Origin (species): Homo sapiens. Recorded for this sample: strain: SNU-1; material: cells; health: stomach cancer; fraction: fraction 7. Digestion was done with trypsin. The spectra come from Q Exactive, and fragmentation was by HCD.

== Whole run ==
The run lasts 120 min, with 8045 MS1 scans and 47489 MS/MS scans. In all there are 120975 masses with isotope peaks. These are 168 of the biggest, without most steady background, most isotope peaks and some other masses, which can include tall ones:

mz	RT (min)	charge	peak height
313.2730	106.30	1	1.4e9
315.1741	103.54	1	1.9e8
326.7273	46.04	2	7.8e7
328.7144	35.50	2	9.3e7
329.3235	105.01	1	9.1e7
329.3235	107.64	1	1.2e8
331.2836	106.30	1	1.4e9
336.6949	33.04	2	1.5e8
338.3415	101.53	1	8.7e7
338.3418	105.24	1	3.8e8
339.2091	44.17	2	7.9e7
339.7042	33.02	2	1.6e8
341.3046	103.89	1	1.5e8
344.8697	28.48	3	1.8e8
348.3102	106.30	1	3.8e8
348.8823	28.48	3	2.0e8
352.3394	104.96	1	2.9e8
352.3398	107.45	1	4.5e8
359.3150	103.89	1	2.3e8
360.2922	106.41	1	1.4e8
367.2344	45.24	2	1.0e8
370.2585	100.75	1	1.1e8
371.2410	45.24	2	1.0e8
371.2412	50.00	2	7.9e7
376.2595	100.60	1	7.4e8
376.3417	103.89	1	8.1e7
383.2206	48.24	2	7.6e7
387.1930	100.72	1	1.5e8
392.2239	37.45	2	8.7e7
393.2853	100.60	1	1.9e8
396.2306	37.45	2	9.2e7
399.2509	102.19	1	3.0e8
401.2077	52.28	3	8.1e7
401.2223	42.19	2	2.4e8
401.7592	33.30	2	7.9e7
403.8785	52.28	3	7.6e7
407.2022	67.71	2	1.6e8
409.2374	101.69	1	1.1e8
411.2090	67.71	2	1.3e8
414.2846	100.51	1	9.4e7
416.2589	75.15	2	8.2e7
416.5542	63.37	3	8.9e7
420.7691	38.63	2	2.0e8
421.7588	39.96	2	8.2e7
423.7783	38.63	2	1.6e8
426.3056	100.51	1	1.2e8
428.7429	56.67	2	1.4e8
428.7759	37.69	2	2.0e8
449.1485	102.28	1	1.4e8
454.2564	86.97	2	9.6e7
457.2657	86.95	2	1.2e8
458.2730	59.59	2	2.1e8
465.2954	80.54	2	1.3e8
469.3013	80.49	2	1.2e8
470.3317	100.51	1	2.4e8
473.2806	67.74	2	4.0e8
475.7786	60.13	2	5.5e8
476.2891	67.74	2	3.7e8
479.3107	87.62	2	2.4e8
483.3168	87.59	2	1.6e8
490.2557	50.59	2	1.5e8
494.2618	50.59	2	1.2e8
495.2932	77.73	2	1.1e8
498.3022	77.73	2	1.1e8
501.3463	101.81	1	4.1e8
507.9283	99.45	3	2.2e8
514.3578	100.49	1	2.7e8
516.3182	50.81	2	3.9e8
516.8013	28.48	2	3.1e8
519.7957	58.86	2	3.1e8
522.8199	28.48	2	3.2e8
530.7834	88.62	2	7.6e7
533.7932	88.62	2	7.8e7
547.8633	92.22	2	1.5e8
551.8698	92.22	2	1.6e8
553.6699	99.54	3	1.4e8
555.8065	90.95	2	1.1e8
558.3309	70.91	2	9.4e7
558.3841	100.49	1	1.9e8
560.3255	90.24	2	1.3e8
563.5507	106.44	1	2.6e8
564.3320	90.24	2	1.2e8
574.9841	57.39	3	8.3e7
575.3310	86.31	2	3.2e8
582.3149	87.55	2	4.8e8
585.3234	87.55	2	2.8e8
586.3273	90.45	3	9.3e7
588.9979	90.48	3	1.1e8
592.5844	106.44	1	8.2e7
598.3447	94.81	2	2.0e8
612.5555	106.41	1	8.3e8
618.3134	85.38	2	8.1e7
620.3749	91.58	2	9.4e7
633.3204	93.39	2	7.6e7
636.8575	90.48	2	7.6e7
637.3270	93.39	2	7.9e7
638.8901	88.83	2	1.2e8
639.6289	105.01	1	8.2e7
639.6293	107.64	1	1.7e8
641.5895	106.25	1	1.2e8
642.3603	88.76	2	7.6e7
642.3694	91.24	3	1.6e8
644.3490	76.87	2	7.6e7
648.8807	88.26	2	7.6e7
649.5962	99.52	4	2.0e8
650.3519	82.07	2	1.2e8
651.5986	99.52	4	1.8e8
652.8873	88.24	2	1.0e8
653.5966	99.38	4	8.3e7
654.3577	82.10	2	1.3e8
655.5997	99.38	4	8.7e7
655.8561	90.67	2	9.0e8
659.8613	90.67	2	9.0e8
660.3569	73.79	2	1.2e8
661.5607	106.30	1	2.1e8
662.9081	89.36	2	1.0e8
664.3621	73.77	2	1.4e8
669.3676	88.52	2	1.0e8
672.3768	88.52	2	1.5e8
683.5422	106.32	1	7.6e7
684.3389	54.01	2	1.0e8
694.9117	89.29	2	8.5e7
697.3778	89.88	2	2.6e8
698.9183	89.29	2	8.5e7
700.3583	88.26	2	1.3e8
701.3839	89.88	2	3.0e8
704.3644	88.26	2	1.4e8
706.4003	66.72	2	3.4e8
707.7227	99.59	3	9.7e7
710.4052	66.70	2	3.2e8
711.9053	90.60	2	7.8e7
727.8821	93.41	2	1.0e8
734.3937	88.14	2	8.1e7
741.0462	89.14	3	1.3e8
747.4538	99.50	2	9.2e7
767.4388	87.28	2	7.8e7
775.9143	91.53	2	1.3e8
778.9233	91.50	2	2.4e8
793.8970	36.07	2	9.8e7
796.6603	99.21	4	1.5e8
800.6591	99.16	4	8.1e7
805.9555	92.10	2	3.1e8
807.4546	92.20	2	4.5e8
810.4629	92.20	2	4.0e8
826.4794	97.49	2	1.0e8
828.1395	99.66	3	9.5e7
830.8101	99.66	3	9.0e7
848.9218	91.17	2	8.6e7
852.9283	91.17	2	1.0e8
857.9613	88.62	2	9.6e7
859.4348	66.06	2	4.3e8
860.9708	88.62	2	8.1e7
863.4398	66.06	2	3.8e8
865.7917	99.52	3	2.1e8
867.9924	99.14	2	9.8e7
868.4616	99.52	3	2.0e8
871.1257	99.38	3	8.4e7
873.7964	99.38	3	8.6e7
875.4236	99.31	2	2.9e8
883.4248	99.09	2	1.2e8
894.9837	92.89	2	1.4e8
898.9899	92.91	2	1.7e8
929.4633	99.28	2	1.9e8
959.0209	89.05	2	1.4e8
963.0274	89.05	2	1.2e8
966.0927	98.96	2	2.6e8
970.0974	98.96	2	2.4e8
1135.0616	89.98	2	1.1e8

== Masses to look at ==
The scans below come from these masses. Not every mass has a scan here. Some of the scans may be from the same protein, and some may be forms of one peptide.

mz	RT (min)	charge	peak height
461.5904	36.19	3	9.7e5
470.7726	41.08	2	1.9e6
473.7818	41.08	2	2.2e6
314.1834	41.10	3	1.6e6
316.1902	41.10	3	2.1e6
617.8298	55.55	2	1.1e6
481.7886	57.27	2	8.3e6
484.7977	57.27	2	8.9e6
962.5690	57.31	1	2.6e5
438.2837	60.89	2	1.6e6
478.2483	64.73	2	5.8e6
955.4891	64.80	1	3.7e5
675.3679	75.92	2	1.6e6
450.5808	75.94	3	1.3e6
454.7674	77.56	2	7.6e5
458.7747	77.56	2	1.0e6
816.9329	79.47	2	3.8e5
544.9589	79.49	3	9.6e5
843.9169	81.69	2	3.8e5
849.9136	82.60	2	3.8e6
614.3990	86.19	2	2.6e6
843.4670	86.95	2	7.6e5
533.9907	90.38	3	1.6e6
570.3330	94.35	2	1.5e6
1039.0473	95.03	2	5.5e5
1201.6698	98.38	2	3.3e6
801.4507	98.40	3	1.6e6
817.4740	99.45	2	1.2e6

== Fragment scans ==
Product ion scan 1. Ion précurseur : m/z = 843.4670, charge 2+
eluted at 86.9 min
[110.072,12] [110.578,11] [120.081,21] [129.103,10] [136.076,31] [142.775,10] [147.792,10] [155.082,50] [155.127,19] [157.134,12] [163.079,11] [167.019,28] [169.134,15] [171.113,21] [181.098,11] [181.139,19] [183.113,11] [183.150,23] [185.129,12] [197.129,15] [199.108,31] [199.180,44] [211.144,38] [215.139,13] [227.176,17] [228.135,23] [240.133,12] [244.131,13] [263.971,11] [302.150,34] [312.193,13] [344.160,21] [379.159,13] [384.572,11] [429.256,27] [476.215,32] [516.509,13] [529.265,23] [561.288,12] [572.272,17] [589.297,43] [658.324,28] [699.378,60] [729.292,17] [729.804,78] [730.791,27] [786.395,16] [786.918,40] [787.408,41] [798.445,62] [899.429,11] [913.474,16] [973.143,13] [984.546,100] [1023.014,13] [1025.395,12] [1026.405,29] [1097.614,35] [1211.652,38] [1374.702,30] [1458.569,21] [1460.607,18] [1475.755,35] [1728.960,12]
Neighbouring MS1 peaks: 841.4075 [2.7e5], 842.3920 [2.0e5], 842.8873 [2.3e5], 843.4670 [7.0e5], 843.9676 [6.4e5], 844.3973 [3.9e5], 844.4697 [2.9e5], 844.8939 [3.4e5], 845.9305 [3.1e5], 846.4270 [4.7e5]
Fragment matches: 136.076 [imm(Y)], 155.127 [y(1)], 183.150 [a(2)], 211.144 [b(2)], 312.193 [b(3)], 379.159 [int. TYN], 476.215 [int. PTYN], 529.265 [y(5)], 572.272 [b(5)-NH3], 589.297 [b(5)], 699.378 [y(7)], 786.918 [y(15)²⁺], 798.445 [y(8)], 984.546 [y(10)], 1097.614 [y(11)], 1211.652 [y(12)], 1475.755 [y(14)]
Interpretation: IPTYNISVVGLSGTEK(+8.01) [0.99]
From: Rho GTPase-activating protein 35 (ARHGAP35, Q9NRY4)

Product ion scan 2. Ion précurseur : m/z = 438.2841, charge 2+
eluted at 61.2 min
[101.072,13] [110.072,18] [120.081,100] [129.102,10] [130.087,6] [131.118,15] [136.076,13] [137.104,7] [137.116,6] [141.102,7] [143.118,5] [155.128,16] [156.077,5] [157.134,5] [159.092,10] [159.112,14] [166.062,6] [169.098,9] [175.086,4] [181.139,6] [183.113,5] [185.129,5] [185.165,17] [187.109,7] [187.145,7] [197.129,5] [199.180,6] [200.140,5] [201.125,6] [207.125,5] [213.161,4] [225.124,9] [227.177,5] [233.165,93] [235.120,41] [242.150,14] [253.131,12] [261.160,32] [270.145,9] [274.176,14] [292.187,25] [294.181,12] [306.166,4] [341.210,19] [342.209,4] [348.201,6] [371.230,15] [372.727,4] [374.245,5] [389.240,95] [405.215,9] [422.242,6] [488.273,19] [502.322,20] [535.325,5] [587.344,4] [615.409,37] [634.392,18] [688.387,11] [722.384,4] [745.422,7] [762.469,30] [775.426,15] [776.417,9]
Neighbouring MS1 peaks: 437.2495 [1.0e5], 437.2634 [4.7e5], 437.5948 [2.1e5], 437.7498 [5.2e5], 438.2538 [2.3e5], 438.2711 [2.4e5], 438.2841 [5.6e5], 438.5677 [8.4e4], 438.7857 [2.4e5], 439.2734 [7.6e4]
Fragment matches: 110.072 [imm(H)], 120.081 [imm(F)], 137.116 [y(1)-H2O], 155.128 [y(1)], 199.180 [int. LL-CO], 207.125 [int. PH-CO], 227.177 [int. LL], 233.165 [a(2)], 235.120 [int. PH], 261.160 [b(2)], 274.176 [y(2)-H2O], 292.187 [y(2)], 371.230 [y(3)-H2O], 374.245 [b(3)], 389.240 [y(3)], 502.322 [y(4)], 615.409 [y(5)]
Interpretation: LFLLPHK(+8.01) [0.99]
From: FACT complex subunit SSRP1 (SSRP1, Q08945)

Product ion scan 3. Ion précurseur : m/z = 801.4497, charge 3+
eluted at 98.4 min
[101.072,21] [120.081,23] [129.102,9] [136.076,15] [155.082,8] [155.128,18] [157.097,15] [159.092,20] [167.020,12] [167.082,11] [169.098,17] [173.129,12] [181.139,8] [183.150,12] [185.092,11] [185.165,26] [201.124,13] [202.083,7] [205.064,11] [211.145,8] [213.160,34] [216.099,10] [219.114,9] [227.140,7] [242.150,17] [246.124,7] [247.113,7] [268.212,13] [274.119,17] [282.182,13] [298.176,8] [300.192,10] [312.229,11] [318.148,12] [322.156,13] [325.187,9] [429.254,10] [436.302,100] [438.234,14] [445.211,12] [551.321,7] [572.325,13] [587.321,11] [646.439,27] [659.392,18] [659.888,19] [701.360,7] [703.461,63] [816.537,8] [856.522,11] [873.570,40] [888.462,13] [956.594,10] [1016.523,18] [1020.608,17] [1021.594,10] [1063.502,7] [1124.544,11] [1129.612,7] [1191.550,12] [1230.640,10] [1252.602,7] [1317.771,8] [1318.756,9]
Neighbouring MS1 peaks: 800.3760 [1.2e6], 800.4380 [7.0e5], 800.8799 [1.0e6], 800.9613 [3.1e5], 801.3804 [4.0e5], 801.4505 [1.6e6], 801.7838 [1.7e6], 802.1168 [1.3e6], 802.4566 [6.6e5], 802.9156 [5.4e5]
Fragment matches: 101.072 [imm(Q)], 129.102 [int. VG-CO], 155.082 [int. GP], 155.128 [y(1)], 157.097 [int. VG], 159.092 [imm(W)], 167.082 [int. PS-H2O], 169.098 [int. PA], 173.129 [int. SI-CO], 183.150 [int. PI-CO], 185.092 [int. PS], 185.165 [a(2)], 201.124 [int. SI], 205.064 [int. M(+15.99)G], 211.145 [int. PI], 213.160 [b(2)], 216.099 [int. SQ], 246.124 [int. SW-CO], 268.212 [y(2)], 274.119 [int. SW], 282.182 [b(3)-H2O], 298.176 [int. PSI], 300.192 [b(3)], 318.148 [int. IM(+15.99)G], 325.187 [int. GIGP], 436.302 [y(4)], 445.211 [int. PSIM(+15.99)], 646.439 [y(6)], 659.392 [y(13)²⁺], 659.888 [y(13)²⁺+i], 701.360 [b(6)], 703.461 [y(7)], 873.570 [y(9)], 1020.608 [y(10)], 1317.771 [y(13)]
Interpretation: IVSWSQVGVEPSIM(+15.99)GIGPIPAIK(+8.01) [0.99]
From: Acetyl-CoA acetyltransferase, cytosolic (ACAT2, Q9BWD1)

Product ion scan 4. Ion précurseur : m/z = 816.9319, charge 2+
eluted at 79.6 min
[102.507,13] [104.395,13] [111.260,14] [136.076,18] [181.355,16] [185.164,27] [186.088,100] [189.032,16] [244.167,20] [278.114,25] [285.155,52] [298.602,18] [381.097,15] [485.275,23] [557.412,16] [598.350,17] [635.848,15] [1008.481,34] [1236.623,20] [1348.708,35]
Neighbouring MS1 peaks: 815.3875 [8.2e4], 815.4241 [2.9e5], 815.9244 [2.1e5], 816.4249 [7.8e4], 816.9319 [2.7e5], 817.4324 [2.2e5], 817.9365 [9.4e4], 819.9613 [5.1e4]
Fragment matches: 186.088 [b(2)], 285.155 [b(3)], 1008.481 [y(8)], 1348.708 [y(11)]
Interpretation: GQVINLDQLHSSWK(+8.01) [0.45]
From: Protein FAM91A1 (FAM91A1, Q658Y4), if the peptide is right

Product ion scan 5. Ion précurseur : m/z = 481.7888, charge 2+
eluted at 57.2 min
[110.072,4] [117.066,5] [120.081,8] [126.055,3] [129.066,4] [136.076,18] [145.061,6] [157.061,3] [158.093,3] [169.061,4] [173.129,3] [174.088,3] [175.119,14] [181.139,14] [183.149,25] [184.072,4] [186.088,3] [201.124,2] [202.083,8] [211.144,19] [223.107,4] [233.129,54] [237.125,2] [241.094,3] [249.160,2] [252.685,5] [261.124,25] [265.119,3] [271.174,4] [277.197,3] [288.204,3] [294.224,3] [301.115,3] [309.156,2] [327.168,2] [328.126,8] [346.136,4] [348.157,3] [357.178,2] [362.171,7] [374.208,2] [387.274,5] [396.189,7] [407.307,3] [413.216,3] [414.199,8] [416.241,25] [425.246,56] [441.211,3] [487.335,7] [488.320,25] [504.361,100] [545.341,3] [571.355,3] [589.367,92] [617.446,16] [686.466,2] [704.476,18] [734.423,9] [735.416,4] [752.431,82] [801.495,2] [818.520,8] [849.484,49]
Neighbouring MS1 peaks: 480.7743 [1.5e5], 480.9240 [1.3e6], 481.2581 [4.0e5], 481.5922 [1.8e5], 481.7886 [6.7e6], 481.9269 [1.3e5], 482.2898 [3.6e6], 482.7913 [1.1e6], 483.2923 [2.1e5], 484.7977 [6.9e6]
Fragment matches: 136.076 [imm(Y)], 158.093 [y(1)-NH3], 173.129 [int. TV-CO], 175.119 [y(1)], 183.149 [a(2)], 201.124 [int. TV], 211.144 [b(2)], 233.129 [int. PY-CO], 237.125 [int. YT-CO], 261.124 [int. PY], 265.119 [int. YT], 271.174 [y(2)-NH3], 288.204 [y(2)], 362.171 [int. PYT], 374.208 [b(3)], 387.274 [y(3)], 416.241 [y(7)-H2O²⁺], 425.246 [y(7)²⁺], 488.320 [y(4)], 571.355 [y(5)-H2O], 589.367 [y(5)], 734.423 [y(6)-H2O], 752.431 [y(6)], 849.484 [y(7)]
Interpretation: IPYTTVLR [0.99]
From: FACT complex subunit SSRP1 (SSRP1, Q08945)

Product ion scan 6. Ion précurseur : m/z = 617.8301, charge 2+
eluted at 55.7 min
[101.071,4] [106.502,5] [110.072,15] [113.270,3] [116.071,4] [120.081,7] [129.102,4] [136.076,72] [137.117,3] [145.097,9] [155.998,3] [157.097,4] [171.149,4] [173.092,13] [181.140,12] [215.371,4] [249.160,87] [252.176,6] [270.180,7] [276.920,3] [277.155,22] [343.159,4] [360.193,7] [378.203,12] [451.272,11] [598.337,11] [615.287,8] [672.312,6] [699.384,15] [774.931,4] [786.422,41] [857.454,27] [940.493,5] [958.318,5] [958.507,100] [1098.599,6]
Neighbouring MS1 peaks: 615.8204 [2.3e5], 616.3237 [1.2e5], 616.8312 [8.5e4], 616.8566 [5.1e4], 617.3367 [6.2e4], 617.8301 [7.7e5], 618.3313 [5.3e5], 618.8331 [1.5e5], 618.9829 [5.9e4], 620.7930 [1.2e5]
Fragment matches: 101.071 [imm(Q)], 120.081 [imm(F)], 136.076 [imm(Y)], 145.097 [int. TA-CO], 173.092 [int. TA], 181.140 [y(1)], 249.160 [a(2)], 252.176 [y(2)], 277.155 [b(2)], 360.193 [b(3)-H2O], 378.203 [b(3)], 451.272 [y(4)], 598.337 [y(5)], 699.384 [y(6)], 786.422 [y(7)], 857.454 [y(8)], 940.493 [y(9)-H2O], 958.507 [y(9)]
Interpretation: YITASTFAQAR(+6.02) [0.99]
From: Ribonucleases P/MRP protein subunit POP1 (POP1, Q99575)

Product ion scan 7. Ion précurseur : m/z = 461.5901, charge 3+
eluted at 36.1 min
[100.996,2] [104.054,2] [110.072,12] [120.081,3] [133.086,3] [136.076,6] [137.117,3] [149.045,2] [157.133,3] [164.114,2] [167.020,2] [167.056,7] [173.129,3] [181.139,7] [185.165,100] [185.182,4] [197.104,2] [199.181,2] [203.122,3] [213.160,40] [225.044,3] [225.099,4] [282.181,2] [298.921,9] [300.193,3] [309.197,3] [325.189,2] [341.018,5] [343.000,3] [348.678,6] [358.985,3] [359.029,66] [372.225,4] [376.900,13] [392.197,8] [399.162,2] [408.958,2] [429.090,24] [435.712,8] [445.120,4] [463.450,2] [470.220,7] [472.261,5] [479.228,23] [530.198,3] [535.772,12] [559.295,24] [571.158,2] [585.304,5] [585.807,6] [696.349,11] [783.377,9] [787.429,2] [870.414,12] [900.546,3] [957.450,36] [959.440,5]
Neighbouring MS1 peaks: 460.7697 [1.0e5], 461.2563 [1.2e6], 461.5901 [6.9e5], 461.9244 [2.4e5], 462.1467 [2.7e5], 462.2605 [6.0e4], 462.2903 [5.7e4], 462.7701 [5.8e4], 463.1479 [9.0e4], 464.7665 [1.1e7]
Fragment matches: no assignments
Interpretation: unassigned

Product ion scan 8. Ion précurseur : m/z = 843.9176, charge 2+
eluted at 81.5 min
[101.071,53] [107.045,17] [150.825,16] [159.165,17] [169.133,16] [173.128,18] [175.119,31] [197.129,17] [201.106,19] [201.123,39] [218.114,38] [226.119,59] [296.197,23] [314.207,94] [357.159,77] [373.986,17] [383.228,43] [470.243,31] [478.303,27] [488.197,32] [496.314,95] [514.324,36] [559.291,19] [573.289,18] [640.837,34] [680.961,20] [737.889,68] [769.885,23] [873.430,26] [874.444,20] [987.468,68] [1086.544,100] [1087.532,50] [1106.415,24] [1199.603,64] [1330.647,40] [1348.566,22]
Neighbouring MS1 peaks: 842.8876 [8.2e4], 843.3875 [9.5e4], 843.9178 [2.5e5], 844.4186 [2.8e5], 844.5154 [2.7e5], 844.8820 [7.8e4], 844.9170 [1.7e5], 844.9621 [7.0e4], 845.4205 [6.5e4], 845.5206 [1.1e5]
Fragment matches: 101.071 [imm(Q)], 175.119 [y(1)], 201.106 [a(2)], 357.159 [b(3)], 470.243 [int. PQMI], 488.197 [b(4)], 559.291 [y(4)], 769.885 [y(12)-NH3²⁺], 873.430 [y(6)], 987.468 [y(7)], 1086.544 [y(8)], 1330.647 [y(10)]
Interpretation: MPQMIVNWQQQQR [0.99]
From: Large ribosomal subunit protein mL64 (GADD45GIP1, Q8TAE8)

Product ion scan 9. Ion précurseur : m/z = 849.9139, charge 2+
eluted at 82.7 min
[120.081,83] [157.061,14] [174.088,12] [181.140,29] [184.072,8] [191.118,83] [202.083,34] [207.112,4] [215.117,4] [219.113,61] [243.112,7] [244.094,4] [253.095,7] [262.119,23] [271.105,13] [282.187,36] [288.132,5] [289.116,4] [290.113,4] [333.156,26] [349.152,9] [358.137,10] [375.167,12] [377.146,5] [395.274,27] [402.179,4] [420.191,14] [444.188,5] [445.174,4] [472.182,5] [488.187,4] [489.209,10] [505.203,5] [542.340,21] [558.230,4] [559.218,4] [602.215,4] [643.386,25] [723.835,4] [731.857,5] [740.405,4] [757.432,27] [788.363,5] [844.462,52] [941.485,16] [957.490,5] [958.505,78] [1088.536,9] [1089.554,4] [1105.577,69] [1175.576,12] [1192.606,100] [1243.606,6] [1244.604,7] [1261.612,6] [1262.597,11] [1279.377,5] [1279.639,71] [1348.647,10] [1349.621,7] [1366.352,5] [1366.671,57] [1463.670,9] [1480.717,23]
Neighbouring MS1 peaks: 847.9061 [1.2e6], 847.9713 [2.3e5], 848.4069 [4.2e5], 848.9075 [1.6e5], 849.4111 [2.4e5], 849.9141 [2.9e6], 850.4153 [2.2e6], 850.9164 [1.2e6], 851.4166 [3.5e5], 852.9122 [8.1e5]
Fragment matches: 120.081 [imm(F)], 174.088 [int. NS-CO], 181.140 [y(1)], 184.072 [int. NS-H2O], 191.118 [a(2)], 202.083 [int. NS], 219.113 [b(2)], 262.119 [int. FN], 271.105 [int. NSS-H2O], 282.187 [y(2)], 289.116 [int. NSS], 333.156 [b(3)], 349.152 [int. FNS], 395.274 [y(3)], 402.179 [b(4)-H2O], 420.191 [b(4)], 489.209 [b(5)-H2O], 542.340 [y(4)], 643.386 [y(5)], 731.857 [y(13)-H2O²⁺], 740.405 [y(6)-NH3], 757.432 [y(6)], 844.462 [y(7)], 941.485 [y(8)-NH3], 958.505 [y(8)], 1105.577 [y(9)], 1175.576 [y(10)-NH3], 1192.606 [y(10)], 1279.639 [y(11)], 1366.671 [y(12)], 1480.717 [y(13)]
Interpretation: AFNSSSFNSNTFLTR(+6.02) [0.99]
From: Ran GTPase-activating protein 1 (RANGAP1, P46060)

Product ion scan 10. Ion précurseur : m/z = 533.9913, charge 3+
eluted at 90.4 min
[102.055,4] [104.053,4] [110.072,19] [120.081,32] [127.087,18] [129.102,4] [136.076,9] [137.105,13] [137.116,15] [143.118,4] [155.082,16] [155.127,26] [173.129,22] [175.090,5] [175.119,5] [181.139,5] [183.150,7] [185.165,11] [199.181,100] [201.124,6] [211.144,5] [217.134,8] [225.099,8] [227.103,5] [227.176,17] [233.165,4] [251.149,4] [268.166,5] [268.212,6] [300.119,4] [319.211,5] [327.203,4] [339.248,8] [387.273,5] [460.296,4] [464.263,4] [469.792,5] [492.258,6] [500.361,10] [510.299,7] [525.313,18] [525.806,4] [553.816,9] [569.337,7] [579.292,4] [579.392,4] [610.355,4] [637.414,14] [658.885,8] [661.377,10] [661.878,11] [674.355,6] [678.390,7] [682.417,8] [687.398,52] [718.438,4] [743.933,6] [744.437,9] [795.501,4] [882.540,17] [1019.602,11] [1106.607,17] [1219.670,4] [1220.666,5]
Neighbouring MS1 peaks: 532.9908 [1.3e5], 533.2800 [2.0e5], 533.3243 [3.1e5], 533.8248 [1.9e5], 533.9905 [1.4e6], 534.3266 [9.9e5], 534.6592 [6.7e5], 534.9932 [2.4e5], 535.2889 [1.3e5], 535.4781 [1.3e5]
Fragment matches: 102.055 [imm(E)], 110.072 [imm(H)], 127.087 [int. GP-CO], 137.116 [y(1)-H2O], 155.082 [int. GP], 155.127 [y(1)], 173.129 [int. LS-CO], 183.150 [int. PL-CO], 199.181 [a(2)], 201.124 [int. LS], 211.144 [int. PL], 225.099 [int. SH], 227.176 [b(2)], 268.166 [int. IGP], 268.212 [y(2)], 339.248 [y(3)], 510.299 [y(9)²⁺], 553.816 [y(10)²⁺], 569.337 [y(5)], 610.355 [y(11)²⁺], 658.885 [y(12)²⁺], 678.390 [y(13)-H2O²⁺], 682.417 [y(6)], 687.398 [y(13)²⁺], 718.438 [b(7)], 743.933 [y(14)²⁺], 744.437 [y(14)²⁺+i], 795.501 [y(7)], 882.540 [y(8)], 1019.602 [y(9)]
Interpretation: LIGPLSHSILTEAIK(+8.01) [0.99]
From: Ribonucleases P/MRP protein subunit POP1 (POP1, Q99575)

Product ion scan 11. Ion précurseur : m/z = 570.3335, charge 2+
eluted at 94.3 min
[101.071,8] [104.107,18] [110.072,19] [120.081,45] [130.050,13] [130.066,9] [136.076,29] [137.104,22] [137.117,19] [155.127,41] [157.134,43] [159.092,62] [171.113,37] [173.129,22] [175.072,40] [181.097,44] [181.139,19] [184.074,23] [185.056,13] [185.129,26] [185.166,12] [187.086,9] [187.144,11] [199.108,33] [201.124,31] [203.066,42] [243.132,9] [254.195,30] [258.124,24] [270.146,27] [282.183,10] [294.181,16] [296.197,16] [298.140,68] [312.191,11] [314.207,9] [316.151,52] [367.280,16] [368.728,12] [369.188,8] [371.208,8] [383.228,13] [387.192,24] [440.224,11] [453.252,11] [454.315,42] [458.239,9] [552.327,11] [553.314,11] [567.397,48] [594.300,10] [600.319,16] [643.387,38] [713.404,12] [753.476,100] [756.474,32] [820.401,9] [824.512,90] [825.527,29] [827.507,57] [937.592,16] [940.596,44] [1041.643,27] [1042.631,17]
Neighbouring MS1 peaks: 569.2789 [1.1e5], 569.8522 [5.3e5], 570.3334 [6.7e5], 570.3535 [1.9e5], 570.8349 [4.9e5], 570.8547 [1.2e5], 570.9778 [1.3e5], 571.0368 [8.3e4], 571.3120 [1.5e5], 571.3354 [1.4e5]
Fragment matches: 137.117 [y(1)-H2O], 155.127 [y(1)], 157.134 [int. LA-CO], 159.092 [imm(W)], 173.129 [int. SL-CO], 175.072 [a(2)], 185.056 [b(2)-H2O], 185.129 [int. LA], 201.124 [int. SL], 203.066 [b(2)], 254.195 [y(2)], 258.124 [int. AW], 296.197 [int. LSL-H2O], 298.140 [b(3)-H2O], 314.207 [int. LSL], 316.151 [b(3)], 367.280 [y(3)], 368.728 [y(6)-NH3²⁺], 371.208 [int. LAW], 387.192 [b(4)], 454.315 [y(4)], 458.239 [int. SLAW], 567.397 [y(5)], 753.476 [y(6)], 824.512 [y(7)], 937.592 [y(8)]
Interpretation: DSLAWLSLVK(+8.01) [0.99]
From: Deoxyribose-phosphate aldolase (DERA, Q9Y315)

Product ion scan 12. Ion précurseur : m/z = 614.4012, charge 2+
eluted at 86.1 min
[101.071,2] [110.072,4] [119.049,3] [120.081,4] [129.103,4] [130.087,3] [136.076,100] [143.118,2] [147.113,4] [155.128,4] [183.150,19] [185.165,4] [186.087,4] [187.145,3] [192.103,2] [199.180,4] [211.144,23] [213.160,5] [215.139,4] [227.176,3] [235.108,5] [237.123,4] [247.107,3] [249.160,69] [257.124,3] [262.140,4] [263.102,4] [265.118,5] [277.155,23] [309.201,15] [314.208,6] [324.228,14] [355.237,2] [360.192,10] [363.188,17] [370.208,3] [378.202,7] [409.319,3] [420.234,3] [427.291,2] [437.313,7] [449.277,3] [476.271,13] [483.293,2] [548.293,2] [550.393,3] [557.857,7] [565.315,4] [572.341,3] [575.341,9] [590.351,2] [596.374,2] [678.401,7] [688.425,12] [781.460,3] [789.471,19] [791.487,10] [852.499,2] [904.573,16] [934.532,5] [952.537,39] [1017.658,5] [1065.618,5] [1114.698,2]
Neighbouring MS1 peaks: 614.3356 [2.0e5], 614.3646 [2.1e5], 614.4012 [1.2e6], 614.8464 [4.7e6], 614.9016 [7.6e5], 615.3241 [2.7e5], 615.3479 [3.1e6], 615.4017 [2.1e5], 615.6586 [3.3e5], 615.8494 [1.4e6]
Fragment matches: 101.071 [imm(Q)], 155.128 [y(1)], 183.150 [a(2)], 211.144 [b(2)], 309.201 [y(3)], 324.228 [b(3)], 355.237 [int. LIQ], 370.208 [int. IQQ], 409.319 [a(4)], 420.234 [y(4)-NH3], 437.313 [b(4)], 483.293 [int. LIQQ], 548.293 [y(5)-NH3], 550.393 [b(5)], 557.857 [y(10)²⁺], 565.315 [y(5)], 678.401 [y(6)], 791.487 [y(7)], 904.573 [y(8)], 1017.658 [y(9)], 1114.698 [y(10)]
Interpretation: IPILLIQQPGK(+8.01) [0.99]
From: Ribonucleases P/MRP protein subunit POP1 (POP1, Q99575)

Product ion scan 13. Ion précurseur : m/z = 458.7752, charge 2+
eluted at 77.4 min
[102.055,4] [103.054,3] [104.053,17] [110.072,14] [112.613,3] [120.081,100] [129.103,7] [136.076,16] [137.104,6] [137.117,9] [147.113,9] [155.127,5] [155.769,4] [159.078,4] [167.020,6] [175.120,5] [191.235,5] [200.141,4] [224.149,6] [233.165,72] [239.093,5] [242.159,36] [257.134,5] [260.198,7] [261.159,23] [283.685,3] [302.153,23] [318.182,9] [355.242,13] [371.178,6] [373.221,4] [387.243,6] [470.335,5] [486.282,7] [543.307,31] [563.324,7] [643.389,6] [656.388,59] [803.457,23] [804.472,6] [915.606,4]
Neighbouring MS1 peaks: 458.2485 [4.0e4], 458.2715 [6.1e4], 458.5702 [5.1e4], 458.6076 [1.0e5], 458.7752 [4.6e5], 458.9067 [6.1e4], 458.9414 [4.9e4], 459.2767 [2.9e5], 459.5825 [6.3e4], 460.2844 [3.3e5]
Fragment matches: 104.053 [imm(M)], 120.081 [imm(F)], 137.117 [y(1)-H2O], 155.127 [y(1)], 224.149 [y(2)-H2O], 233.165 [a(2)], 242.159 [y(2)], 261.159 [b(2)], 302.153 [int. IGM], 318.182 [int. FIG], 355.242 [y(3)], 486.282 [y(4)], 543.307 [y(5)], 656.388 [y(6)], 803.457 [y(7)]
Interpretation: LFIGMISK(+8.01) [0.99]
From: CUGBP Elav-like family member 1 (CELF1, Q92879)

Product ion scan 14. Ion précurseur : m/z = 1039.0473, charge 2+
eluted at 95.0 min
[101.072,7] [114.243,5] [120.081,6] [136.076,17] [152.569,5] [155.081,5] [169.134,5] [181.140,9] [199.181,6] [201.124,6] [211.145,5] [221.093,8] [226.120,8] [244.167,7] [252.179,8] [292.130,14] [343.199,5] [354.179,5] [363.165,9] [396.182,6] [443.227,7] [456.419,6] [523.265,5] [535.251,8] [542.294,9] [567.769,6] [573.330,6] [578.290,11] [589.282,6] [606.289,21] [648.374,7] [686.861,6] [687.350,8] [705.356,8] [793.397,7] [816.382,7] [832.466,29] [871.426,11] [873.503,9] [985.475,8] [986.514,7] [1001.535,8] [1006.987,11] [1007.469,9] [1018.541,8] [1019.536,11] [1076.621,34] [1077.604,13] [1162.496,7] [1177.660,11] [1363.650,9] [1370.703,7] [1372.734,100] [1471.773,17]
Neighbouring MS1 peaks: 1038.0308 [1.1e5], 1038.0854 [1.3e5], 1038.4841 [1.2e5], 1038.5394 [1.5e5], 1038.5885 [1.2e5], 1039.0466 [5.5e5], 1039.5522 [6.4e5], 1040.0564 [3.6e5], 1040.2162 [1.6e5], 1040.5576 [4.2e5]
Fragment matches: 101.072 [imm(Q)], 136.076 [imm(Y)], 155.081 [int. PG], 181.140 [y(1)], 201.124 [int. SL], 221.093 [b(2)], 292.130 [b(3)], 343.199 [int. SGVV], 363.165 [b(4)], 578.290 [a(7)], 606.289 [b(7)], 648.374 [y(5)], 686.861 [y(12)²⁺], 687.350 [b(8)-H2O], 705.356 [b(8)], 832.466 [y(7)], 1001.535 [y(8)-NH3], 1018.541 [y(8)], 1372.734 [y(12)], 1471.773 [y(13)]
Interpretation: YGAASGVVPGSLWPSPEQLR(+6.02) [0.90]
From: Large ribosomal subunit protein mL64 (GADD45GIP1, Q8TAE8)

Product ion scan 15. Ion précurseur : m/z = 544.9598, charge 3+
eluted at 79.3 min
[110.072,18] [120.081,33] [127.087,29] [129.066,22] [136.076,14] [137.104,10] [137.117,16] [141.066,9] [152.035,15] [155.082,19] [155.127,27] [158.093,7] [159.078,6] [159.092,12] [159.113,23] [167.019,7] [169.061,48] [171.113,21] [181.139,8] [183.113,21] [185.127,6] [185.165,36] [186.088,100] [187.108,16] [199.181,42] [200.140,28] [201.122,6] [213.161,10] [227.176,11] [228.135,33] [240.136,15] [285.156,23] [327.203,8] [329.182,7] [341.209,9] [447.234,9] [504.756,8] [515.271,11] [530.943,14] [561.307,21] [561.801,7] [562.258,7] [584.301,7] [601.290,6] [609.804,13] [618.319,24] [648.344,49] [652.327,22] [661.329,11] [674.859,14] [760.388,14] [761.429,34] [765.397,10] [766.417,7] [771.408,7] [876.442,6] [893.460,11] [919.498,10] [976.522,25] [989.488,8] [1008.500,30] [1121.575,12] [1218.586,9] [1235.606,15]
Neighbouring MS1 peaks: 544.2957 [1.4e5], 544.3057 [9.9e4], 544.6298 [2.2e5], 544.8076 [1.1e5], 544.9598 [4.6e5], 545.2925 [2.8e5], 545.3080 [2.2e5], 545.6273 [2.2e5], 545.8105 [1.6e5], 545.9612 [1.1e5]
Fragment matches: 110.072 [imm(H)], 137.117 [y(1)-H2O], 155.127 [y(1)], 158.093 [a(2)], 159.092 [imm(W)], 169.061 [b(2)-NH3], 186.088 [b(2)], 285.156 [b(3)], 327.203 [int. VIN], 341.209 [y(2)], 447.234 [y(7)²⁺], 504.756 [y(8)²⁺], 515.271 [y(4)], 609.804 [y(10)-NH3²⁺], 618.319 [y(10)²⁺], 652.327 [y(5)], 674.859 [y(11)²⁺], 876.442 [y(7)-NH3], 893.460 [y(7)], 1008.500 [y(8)], 1121.575 [y(9)], 1218.586 [y(10)-NH3], 1235.606 [y(10)]
Interpretation: GQVINLDQLHSSWK(+8.01) [0.99]
From: Protein FAM91A1 (FAM91A1, Q658Y4)

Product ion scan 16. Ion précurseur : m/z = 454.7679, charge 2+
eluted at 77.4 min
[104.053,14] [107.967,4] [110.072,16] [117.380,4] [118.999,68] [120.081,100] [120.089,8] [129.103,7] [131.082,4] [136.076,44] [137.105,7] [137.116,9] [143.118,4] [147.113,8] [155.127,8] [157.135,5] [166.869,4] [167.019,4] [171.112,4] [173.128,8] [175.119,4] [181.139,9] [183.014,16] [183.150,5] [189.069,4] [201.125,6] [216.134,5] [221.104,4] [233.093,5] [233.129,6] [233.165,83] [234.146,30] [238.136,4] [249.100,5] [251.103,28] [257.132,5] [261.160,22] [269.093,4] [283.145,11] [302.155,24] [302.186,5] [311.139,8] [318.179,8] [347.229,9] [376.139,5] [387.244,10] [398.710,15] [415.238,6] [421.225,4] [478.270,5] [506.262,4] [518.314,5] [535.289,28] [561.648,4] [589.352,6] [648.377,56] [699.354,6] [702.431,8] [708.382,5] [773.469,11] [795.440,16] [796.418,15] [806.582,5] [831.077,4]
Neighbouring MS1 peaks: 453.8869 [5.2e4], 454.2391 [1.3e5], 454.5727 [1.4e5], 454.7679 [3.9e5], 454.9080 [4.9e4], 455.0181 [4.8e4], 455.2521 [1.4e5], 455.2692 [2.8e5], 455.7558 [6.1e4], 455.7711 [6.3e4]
Relative to scan 13, this peptide measures about 8.01 Da lighter. Shared peaks include scan 13's b(2). Shifted by that mass: scan 13's y(1) to 147.113, y(2) to 234.146, y(3) to 347.229, y(4) to 478.270, y(5) to 535.289.
Fragment matches: 104.053 [imm(M)], 120.081 [imm(F)], 129.103 [y(1)-H2O], 143.118 [int. IG-CO], 147.113 [y(1)], 171.112 [int. IG], 173.128 [int. IS-CO], 189.069 [int. GM], 201.125 [int. IS], 216.134 [y(2)-H2O], 233.165 [a(2)], 234.146 [y(2)], 261.160 [b(2)], 302.155 [int. IGM], 318.179 [int. FIG], 347.229 [y(3)], 415.238 [int. IGMI], 478.270 [y(4)], 535.289 [y(5)], 648.377 [y(6)], 795.440 [y(7)]
Interpretation: LFIGMISK [0.99]
From: CUGBP Elav-like family member 1 (CELF1, Q92879)

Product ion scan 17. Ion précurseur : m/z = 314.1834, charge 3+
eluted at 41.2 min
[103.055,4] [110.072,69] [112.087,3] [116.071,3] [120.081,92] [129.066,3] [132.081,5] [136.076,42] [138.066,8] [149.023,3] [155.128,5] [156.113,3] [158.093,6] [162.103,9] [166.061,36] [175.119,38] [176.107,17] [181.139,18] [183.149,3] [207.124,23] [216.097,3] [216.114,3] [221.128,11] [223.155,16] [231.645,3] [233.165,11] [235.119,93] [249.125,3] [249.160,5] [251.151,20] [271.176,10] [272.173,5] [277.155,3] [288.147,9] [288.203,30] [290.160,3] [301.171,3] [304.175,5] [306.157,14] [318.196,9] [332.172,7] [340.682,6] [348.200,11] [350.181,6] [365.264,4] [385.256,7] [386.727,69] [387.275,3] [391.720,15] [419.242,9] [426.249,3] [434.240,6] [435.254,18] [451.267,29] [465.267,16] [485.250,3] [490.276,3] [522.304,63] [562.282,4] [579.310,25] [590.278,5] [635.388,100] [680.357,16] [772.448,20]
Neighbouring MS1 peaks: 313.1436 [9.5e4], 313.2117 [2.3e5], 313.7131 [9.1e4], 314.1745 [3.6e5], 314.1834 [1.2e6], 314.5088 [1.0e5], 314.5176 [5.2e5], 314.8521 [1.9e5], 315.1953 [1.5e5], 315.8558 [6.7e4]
Fragment matches: 110.072 [imm(H)], 112.087 [imm(R-NH3)], 136.076 [imm(Y)], 158.093 [y(1)-NH3], 175.119 [y(1)], 207.124 [int. PH-CO], 223.155 [int. HL-CO], 235.119 [int. PH], 249.160 [int. YL-CO], 251.151 [int. HL], 271.176 [y(2)-NH3], 277.155 [int. YL], 288.147 [b(3)-H2O], 288.203 [y(2)], 306.157 [b(3)], 318.196 [y(5)²⁺], 386.727 [y(6)²⁺], 419.242 [b(4)], 434.240 [y(3)-NH3], 435.254 [y(7)²⁺], 451.267 [y(3)], 485.250 [int. HLAY], 490.276 [b(5)], 522.304 [y(4)], 635.388 [y(5)], 772.448 [y(6)]
Interpretation: APHLAYLR [0.99]
From: Acetyl-CoA acetyltransferase, cytosolic (ACAT2, Q9BWD1)

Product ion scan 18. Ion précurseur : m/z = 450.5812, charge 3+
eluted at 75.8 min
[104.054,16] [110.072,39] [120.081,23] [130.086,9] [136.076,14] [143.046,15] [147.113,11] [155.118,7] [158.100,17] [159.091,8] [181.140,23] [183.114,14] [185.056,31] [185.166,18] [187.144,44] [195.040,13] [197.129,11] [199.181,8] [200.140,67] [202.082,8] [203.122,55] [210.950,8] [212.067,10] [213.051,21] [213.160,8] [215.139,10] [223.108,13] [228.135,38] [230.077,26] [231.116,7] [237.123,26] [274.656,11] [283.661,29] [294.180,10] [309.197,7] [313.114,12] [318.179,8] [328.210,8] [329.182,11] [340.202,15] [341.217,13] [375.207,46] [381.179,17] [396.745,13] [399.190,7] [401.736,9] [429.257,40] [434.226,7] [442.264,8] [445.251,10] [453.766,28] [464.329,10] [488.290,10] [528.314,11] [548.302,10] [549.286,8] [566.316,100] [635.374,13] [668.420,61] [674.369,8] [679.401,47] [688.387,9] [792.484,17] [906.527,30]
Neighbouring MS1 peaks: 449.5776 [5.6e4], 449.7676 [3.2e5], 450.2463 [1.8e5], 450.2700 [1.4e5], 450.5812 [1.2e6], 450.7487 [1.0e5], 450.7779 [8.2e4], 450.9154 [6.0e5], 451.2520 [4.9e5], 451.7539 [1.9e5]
Fragment matches: 110.072 [imm(H)], 120.081 [imm(F)], 181.140 [y(1)], 187.144 [int. TI-CO], 197.129 [int. TI-H2O], 200.140 [int. IN-CO], 202.082 [a(2)], 212.067 [b(2)-H2O], 213.051 [b(2)-NH3], 215.139 [int. TI], 228.135 [int. IN], 230.077 [b(2)], 274.656 [y(4)-H2O²⁺], 283.661 [y(4)²⁺], 313.114 [b(3)-H2O], 328.210 [y(2)], 329.182 [int. NTI], 340.202 [y(5)²⁺], 341.217 [int. INL], 396.745 [y(6)²⁺], 429.257 [y(3)], 442.264 [int. TINL], 445.251 [y(7)-NH3²⁺], 453.766 [y(7)²⁺], 548.302 [y(4)-H2O], 549.286 [y(4)-NH3], 566.316 [y(4)], 679.401 [y(5)], 792.484 [y(6)], 906.527 [y(7)]
Interpretation: DNTINLIHTFR(+6.02) [0.99]
From: Actin-related protein 2/3 complex subunit 2 (ARPC2, O15144)

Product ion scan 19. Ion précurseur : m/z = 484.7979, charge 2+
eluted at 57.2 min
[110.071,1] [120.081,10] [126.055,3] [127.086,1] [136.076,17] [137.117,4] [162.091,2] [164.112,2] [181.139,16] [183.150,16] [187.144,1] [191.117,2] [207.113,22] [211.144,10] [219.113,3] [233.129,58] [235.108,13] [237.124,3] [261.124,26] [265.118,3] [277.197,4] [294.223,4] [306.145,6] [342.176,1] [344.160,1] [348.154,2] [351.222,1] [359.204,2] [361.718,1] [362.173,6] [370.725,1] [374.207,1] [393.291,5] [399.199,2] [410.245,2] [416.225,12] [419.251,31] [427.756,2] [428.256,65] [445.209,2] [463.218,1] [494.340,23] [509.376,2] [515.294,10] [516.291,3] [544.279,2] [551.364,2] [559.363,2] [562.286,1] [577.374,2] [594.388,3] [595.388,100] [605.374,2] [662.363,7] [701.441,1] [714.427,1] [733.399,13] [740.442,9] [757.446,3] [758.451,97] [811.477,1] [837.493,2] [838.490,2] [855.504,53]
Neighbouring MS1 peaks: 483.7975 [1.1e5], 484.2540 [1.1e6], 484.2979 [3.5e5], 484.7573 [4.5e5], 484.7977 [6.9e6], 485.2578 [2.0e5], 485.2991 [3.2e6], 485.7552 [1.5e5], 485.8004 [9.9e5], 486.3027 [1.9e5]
Relative to scan 5, this peptide measures about 6.02 Da heavier. Recurring here: scan 5's b(2) and b(3). Shifted by that mass: that scan's y(1) to 181.139, y(2) to 294.223, y(3) to 393.291, y(4) to 494.340, y(5) to 595.388.
Fragment matches: 136.076 [imm(Y)], 164.112 [y(1)-NH3], 181.139 [y(1)], 183.150 [a(2)], 211.144 [b(2)], 233.129 [int. PY-CO], 237.124 [int. YT-CO], 261.124 [int. PY], 265.118 [int. YT], 277.197 [y(2)-NH3], 294.223 [y(2)], 344.160 [int. PYT-H2O], 362.173 [int. PYT], 370.725 [y(6)-H2O²⁺], 374.207 [b(3)], 393.291 [y(3)], 419.251 [y(7)-H2O²⁺], 428.256 [y(7)²⁺], 463.218 [int. PYTT], 494.340 [y(4)], 562.286 [int. PYTTV], 577.374 [y(5)-H2O], 595.388 [y(5)], 740.442 [y(6)-H2O], 758.451 [y(6)], 837.493 [y(7)-H2O], 855.504 [y(7)]
Interpretation: IPYTTVLR(+6.02) [0.99]
From: FACT complex subunit SSRP1 (SSRP1, Q08945)

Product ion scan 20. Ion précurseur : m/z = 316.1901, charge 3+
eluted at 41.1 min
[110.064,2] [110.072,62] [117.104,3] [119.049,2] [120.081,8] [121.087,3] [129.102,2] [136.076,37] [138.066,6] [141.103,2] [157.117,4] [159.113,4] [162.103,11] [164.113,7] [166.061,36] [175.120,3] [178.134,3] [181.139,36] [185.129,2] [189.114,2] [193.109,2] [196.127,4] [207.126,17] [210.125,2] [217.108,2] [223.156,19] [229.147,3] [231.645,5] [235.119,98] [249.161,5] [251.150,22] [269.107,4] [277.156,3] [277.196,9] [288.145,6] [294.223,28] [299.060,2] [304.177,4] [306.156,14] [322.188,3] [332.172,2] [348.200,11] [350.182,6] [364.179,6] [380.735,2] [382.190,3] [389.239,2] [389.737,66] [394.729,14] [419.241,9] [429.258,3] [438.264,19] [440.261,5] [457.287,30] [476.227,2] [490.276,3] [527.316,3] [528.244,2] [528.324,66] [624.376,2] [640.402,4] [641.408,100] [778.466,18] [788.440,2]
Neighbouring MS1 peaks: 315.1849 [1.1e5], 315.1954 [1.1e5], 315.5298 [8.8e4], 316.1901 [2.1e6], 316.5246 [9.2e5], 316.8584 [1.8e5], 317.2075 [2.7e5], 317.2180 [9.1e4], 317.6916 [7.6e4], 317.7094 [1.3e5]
Compared with scan 17, the neutral mass is about 6.02 Da heavier. The peaks in common include scan 17's b(3), b(4) and b(5). Moved by the same mass: that scan's y(1) to 181.139, y(2) to 294.223, y(3) to 457.287, y(4) to 528.324, y(5) to 641.408.
Fragment matches: 110.072 [imm(H)], 136.076 [imm(Y)], 141.103 [a(2)], 164.113 [y(1)-NH3], 181.139 [y(1)], 185.129 [int. LA], 207.126 [int. PH-CO], 210.125 [b(4)²⁺], 223.156 [int. HL-CO], 229.147 [y(3)²⁺], 235.119 [int. PH], 249.161 [int. YL-CO], 251.150 [int. HL], 277.156 [int. YL], 277.196 [y(2)-NH3], 288.145 [b(3)-H2O], 294.223 [y(2)], 306.156 [b(3)], 322.188 [int. HLA], 389.737 [y(6)²⁺], 419.241 [b(4)], 438.264 [y(7)²⁺], 440.261 [y(3)-NH3], 457.287 [y(3)], 490.276 [b(5)], 528.324 [y(4)], 624.376 [y(5)-NH3], 641.408 [y(5)], 778.466 [y(6)]
Interpretation: APHLAYLR(+6.02) [0.99]
From: Acetyl-CoA acetyltransferase, cytosolic (ACAT2, Q9BWD1)

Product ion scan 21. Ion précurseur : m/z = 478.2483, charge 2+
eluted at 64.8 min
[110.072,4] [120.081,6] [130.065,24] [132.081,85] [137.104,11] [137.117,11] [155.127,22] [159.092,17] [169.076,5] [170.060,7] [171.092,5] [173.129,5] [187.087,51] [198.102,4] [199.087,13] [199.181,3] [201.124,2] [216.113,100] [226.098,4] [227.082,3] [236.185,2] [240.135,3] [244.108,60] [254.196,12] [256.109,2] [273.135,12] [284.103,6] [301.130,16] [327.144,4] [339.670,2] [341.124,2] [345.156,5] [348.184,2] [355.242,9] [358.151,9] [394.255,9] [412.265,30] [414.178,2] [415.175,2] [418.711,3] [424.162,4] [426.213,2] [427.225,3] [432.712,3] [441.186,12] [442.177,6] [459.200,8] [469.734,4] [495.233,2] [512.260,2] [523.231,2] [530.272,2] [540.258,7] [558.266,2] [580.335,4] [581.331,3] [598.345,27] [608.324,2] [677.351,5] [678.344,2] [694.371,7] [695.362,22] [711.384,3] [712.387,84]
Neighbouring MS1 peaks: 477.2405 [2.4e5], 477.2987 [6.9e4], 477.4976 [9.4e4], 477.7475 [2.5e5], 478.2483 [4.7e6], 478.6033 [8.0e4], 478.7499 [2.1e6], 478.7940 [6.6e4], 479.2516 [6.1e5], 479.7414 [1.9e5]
Fragment matches: 137.117 [y(1)-H2O], 155.127 [y(1)], 159.092 [imm(W)], 173.129 [int. TV-CO], 201.124 [int. TV], 216.113 [a(2)], 226.098 [b(2)-H2O], 236.185 [y(2)-H2O], 244.108 [b(2)], 254.196 [y(2)], 273.135 [int. WN-CO], 301.130 [int. WN], 327.144 [int. WGT-H2O], 341.124 [b(3)-NH3], 345.156 [int. WGT], 348.184 [y(6)-NH3²⁺], 355.242 [y(3)], 358.151 [b(3)], 394.255 [y(4)-H2O], 412.265 [y(4)], 459.200 [int. NWGT], 469.734 [precursor-NH3²⁺], 580.335 [y(5)-H2O], 598.345 [y(5)], 694.371 [y(6)-H2O], 695.362 [y(6)-NH3], 712.387 [y(6)]
Interpretation: GWNWGTVK(+8.01) [0.99]
From: FACT complex subunit SSRP1 (SSRP1, Q08945)

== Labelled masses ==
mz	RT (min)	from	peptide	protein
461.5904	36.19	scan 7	unknown	-
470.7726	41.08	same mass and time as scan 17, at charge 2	APHLAYLR	ACAT2
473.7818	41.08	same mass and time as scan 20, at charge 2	APHLAYLR(+6.02)	ACAT2
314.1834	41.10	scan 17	APHLAYLR	ACAT2
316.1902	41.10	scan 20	APHLAYLR(+6.02)	ACAT2
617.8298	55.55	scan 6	YITASTFAQAR(+6.02)	POP1
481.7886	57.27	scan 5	IPYTTVLR	SSRP1
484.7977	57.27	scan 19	IPYTTVLR(+6.02)	SSRP1
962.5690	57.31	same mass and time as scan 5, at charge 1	IPYTTVLR	SSRP1
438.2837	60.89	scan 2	LFLLPHK(+8.01)	SSRP1
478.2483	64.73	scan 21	GWNWGTVK(+8.01)	SSRP1
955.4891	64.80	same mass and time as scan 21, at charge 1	GWNWGTVK(+8.01)	SSRP1
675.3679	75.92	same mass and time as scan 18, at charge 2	DNTINLIHTFR(+6.02)	ARPC2
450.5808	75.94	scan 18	DNTINLIHTFR(+6.02)	ARPC2
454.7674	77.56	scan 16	LFIGMISK	CELF1
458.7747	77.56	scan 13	LFIGMISK(+8.01)	CELF1
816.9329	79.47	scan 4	GQVINLDQLHSSWK(+8.01) (only a guess)	FAM91A1, if the peptide is right
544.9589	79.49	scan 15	GQVINLDQLHSSWK(+8.01)	FAM91A1
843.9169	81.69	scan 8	MPQMIVNWQQQQR	GADD45GIP1
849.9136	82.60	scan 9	AFNSSSFNSNTFLTR(+6.02)	RANGAP1
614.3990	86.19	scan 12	IPILLIQQPGK(+8.01)	POP1
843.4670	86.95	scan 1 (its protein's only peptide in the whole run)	IPTYNISVVGLSGTEK(+8.01)	ARHGAP35 (rests on one peptide)
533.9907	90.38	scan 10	LIGPLSHSILTEAIK(+8.01)	POP1
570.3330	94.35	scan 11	DSLAWLSLVK(+8.01)	DERA
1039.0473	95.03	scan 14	YGAASGVVPGSLWPSPEQLR(+6.02)	GADD45GIP1
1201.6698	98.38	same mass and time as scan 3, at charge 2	IVSWSQVGVEPSIM(+15.99)GIGPIPAIK(+8.01)	ACAT2
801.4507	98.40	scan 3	IVSWSQVGVEPSIM(+15.99)GIGPIPAIK(+8.01)	ACAT2
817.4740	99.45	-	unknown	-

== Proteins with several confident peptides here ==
- Scans 2, 5, 19 and 21: 3 peptides of FACT complex subunit SSRP1 (SSRP1, Q08945). These scans cover residues 106-113 and 234-248 of its 709 residues.
- Scans 3, 17 and 20: 2 peptides of Acetyl-CoA acetyltransferase, cytosolic (ACAT2, Q9BWD1). These scans cover residues 125-132 and 280-302 of its 397 residues.
- Scans 6, 10 and 12: 3 peptides of Ribonucleases P/MRP protein subunit POP1 (POP1, Q99575). These scans cover residues 101-111, 434-448 and 595-605 of its 1024 residues.
- Scans 8 and 14: 2 peptides of Large ribosomal subunit protein mL64 (GADD45GIP1, Q8TAE8). These scans cover residues 64-83 and 128-140 of its 222 residues.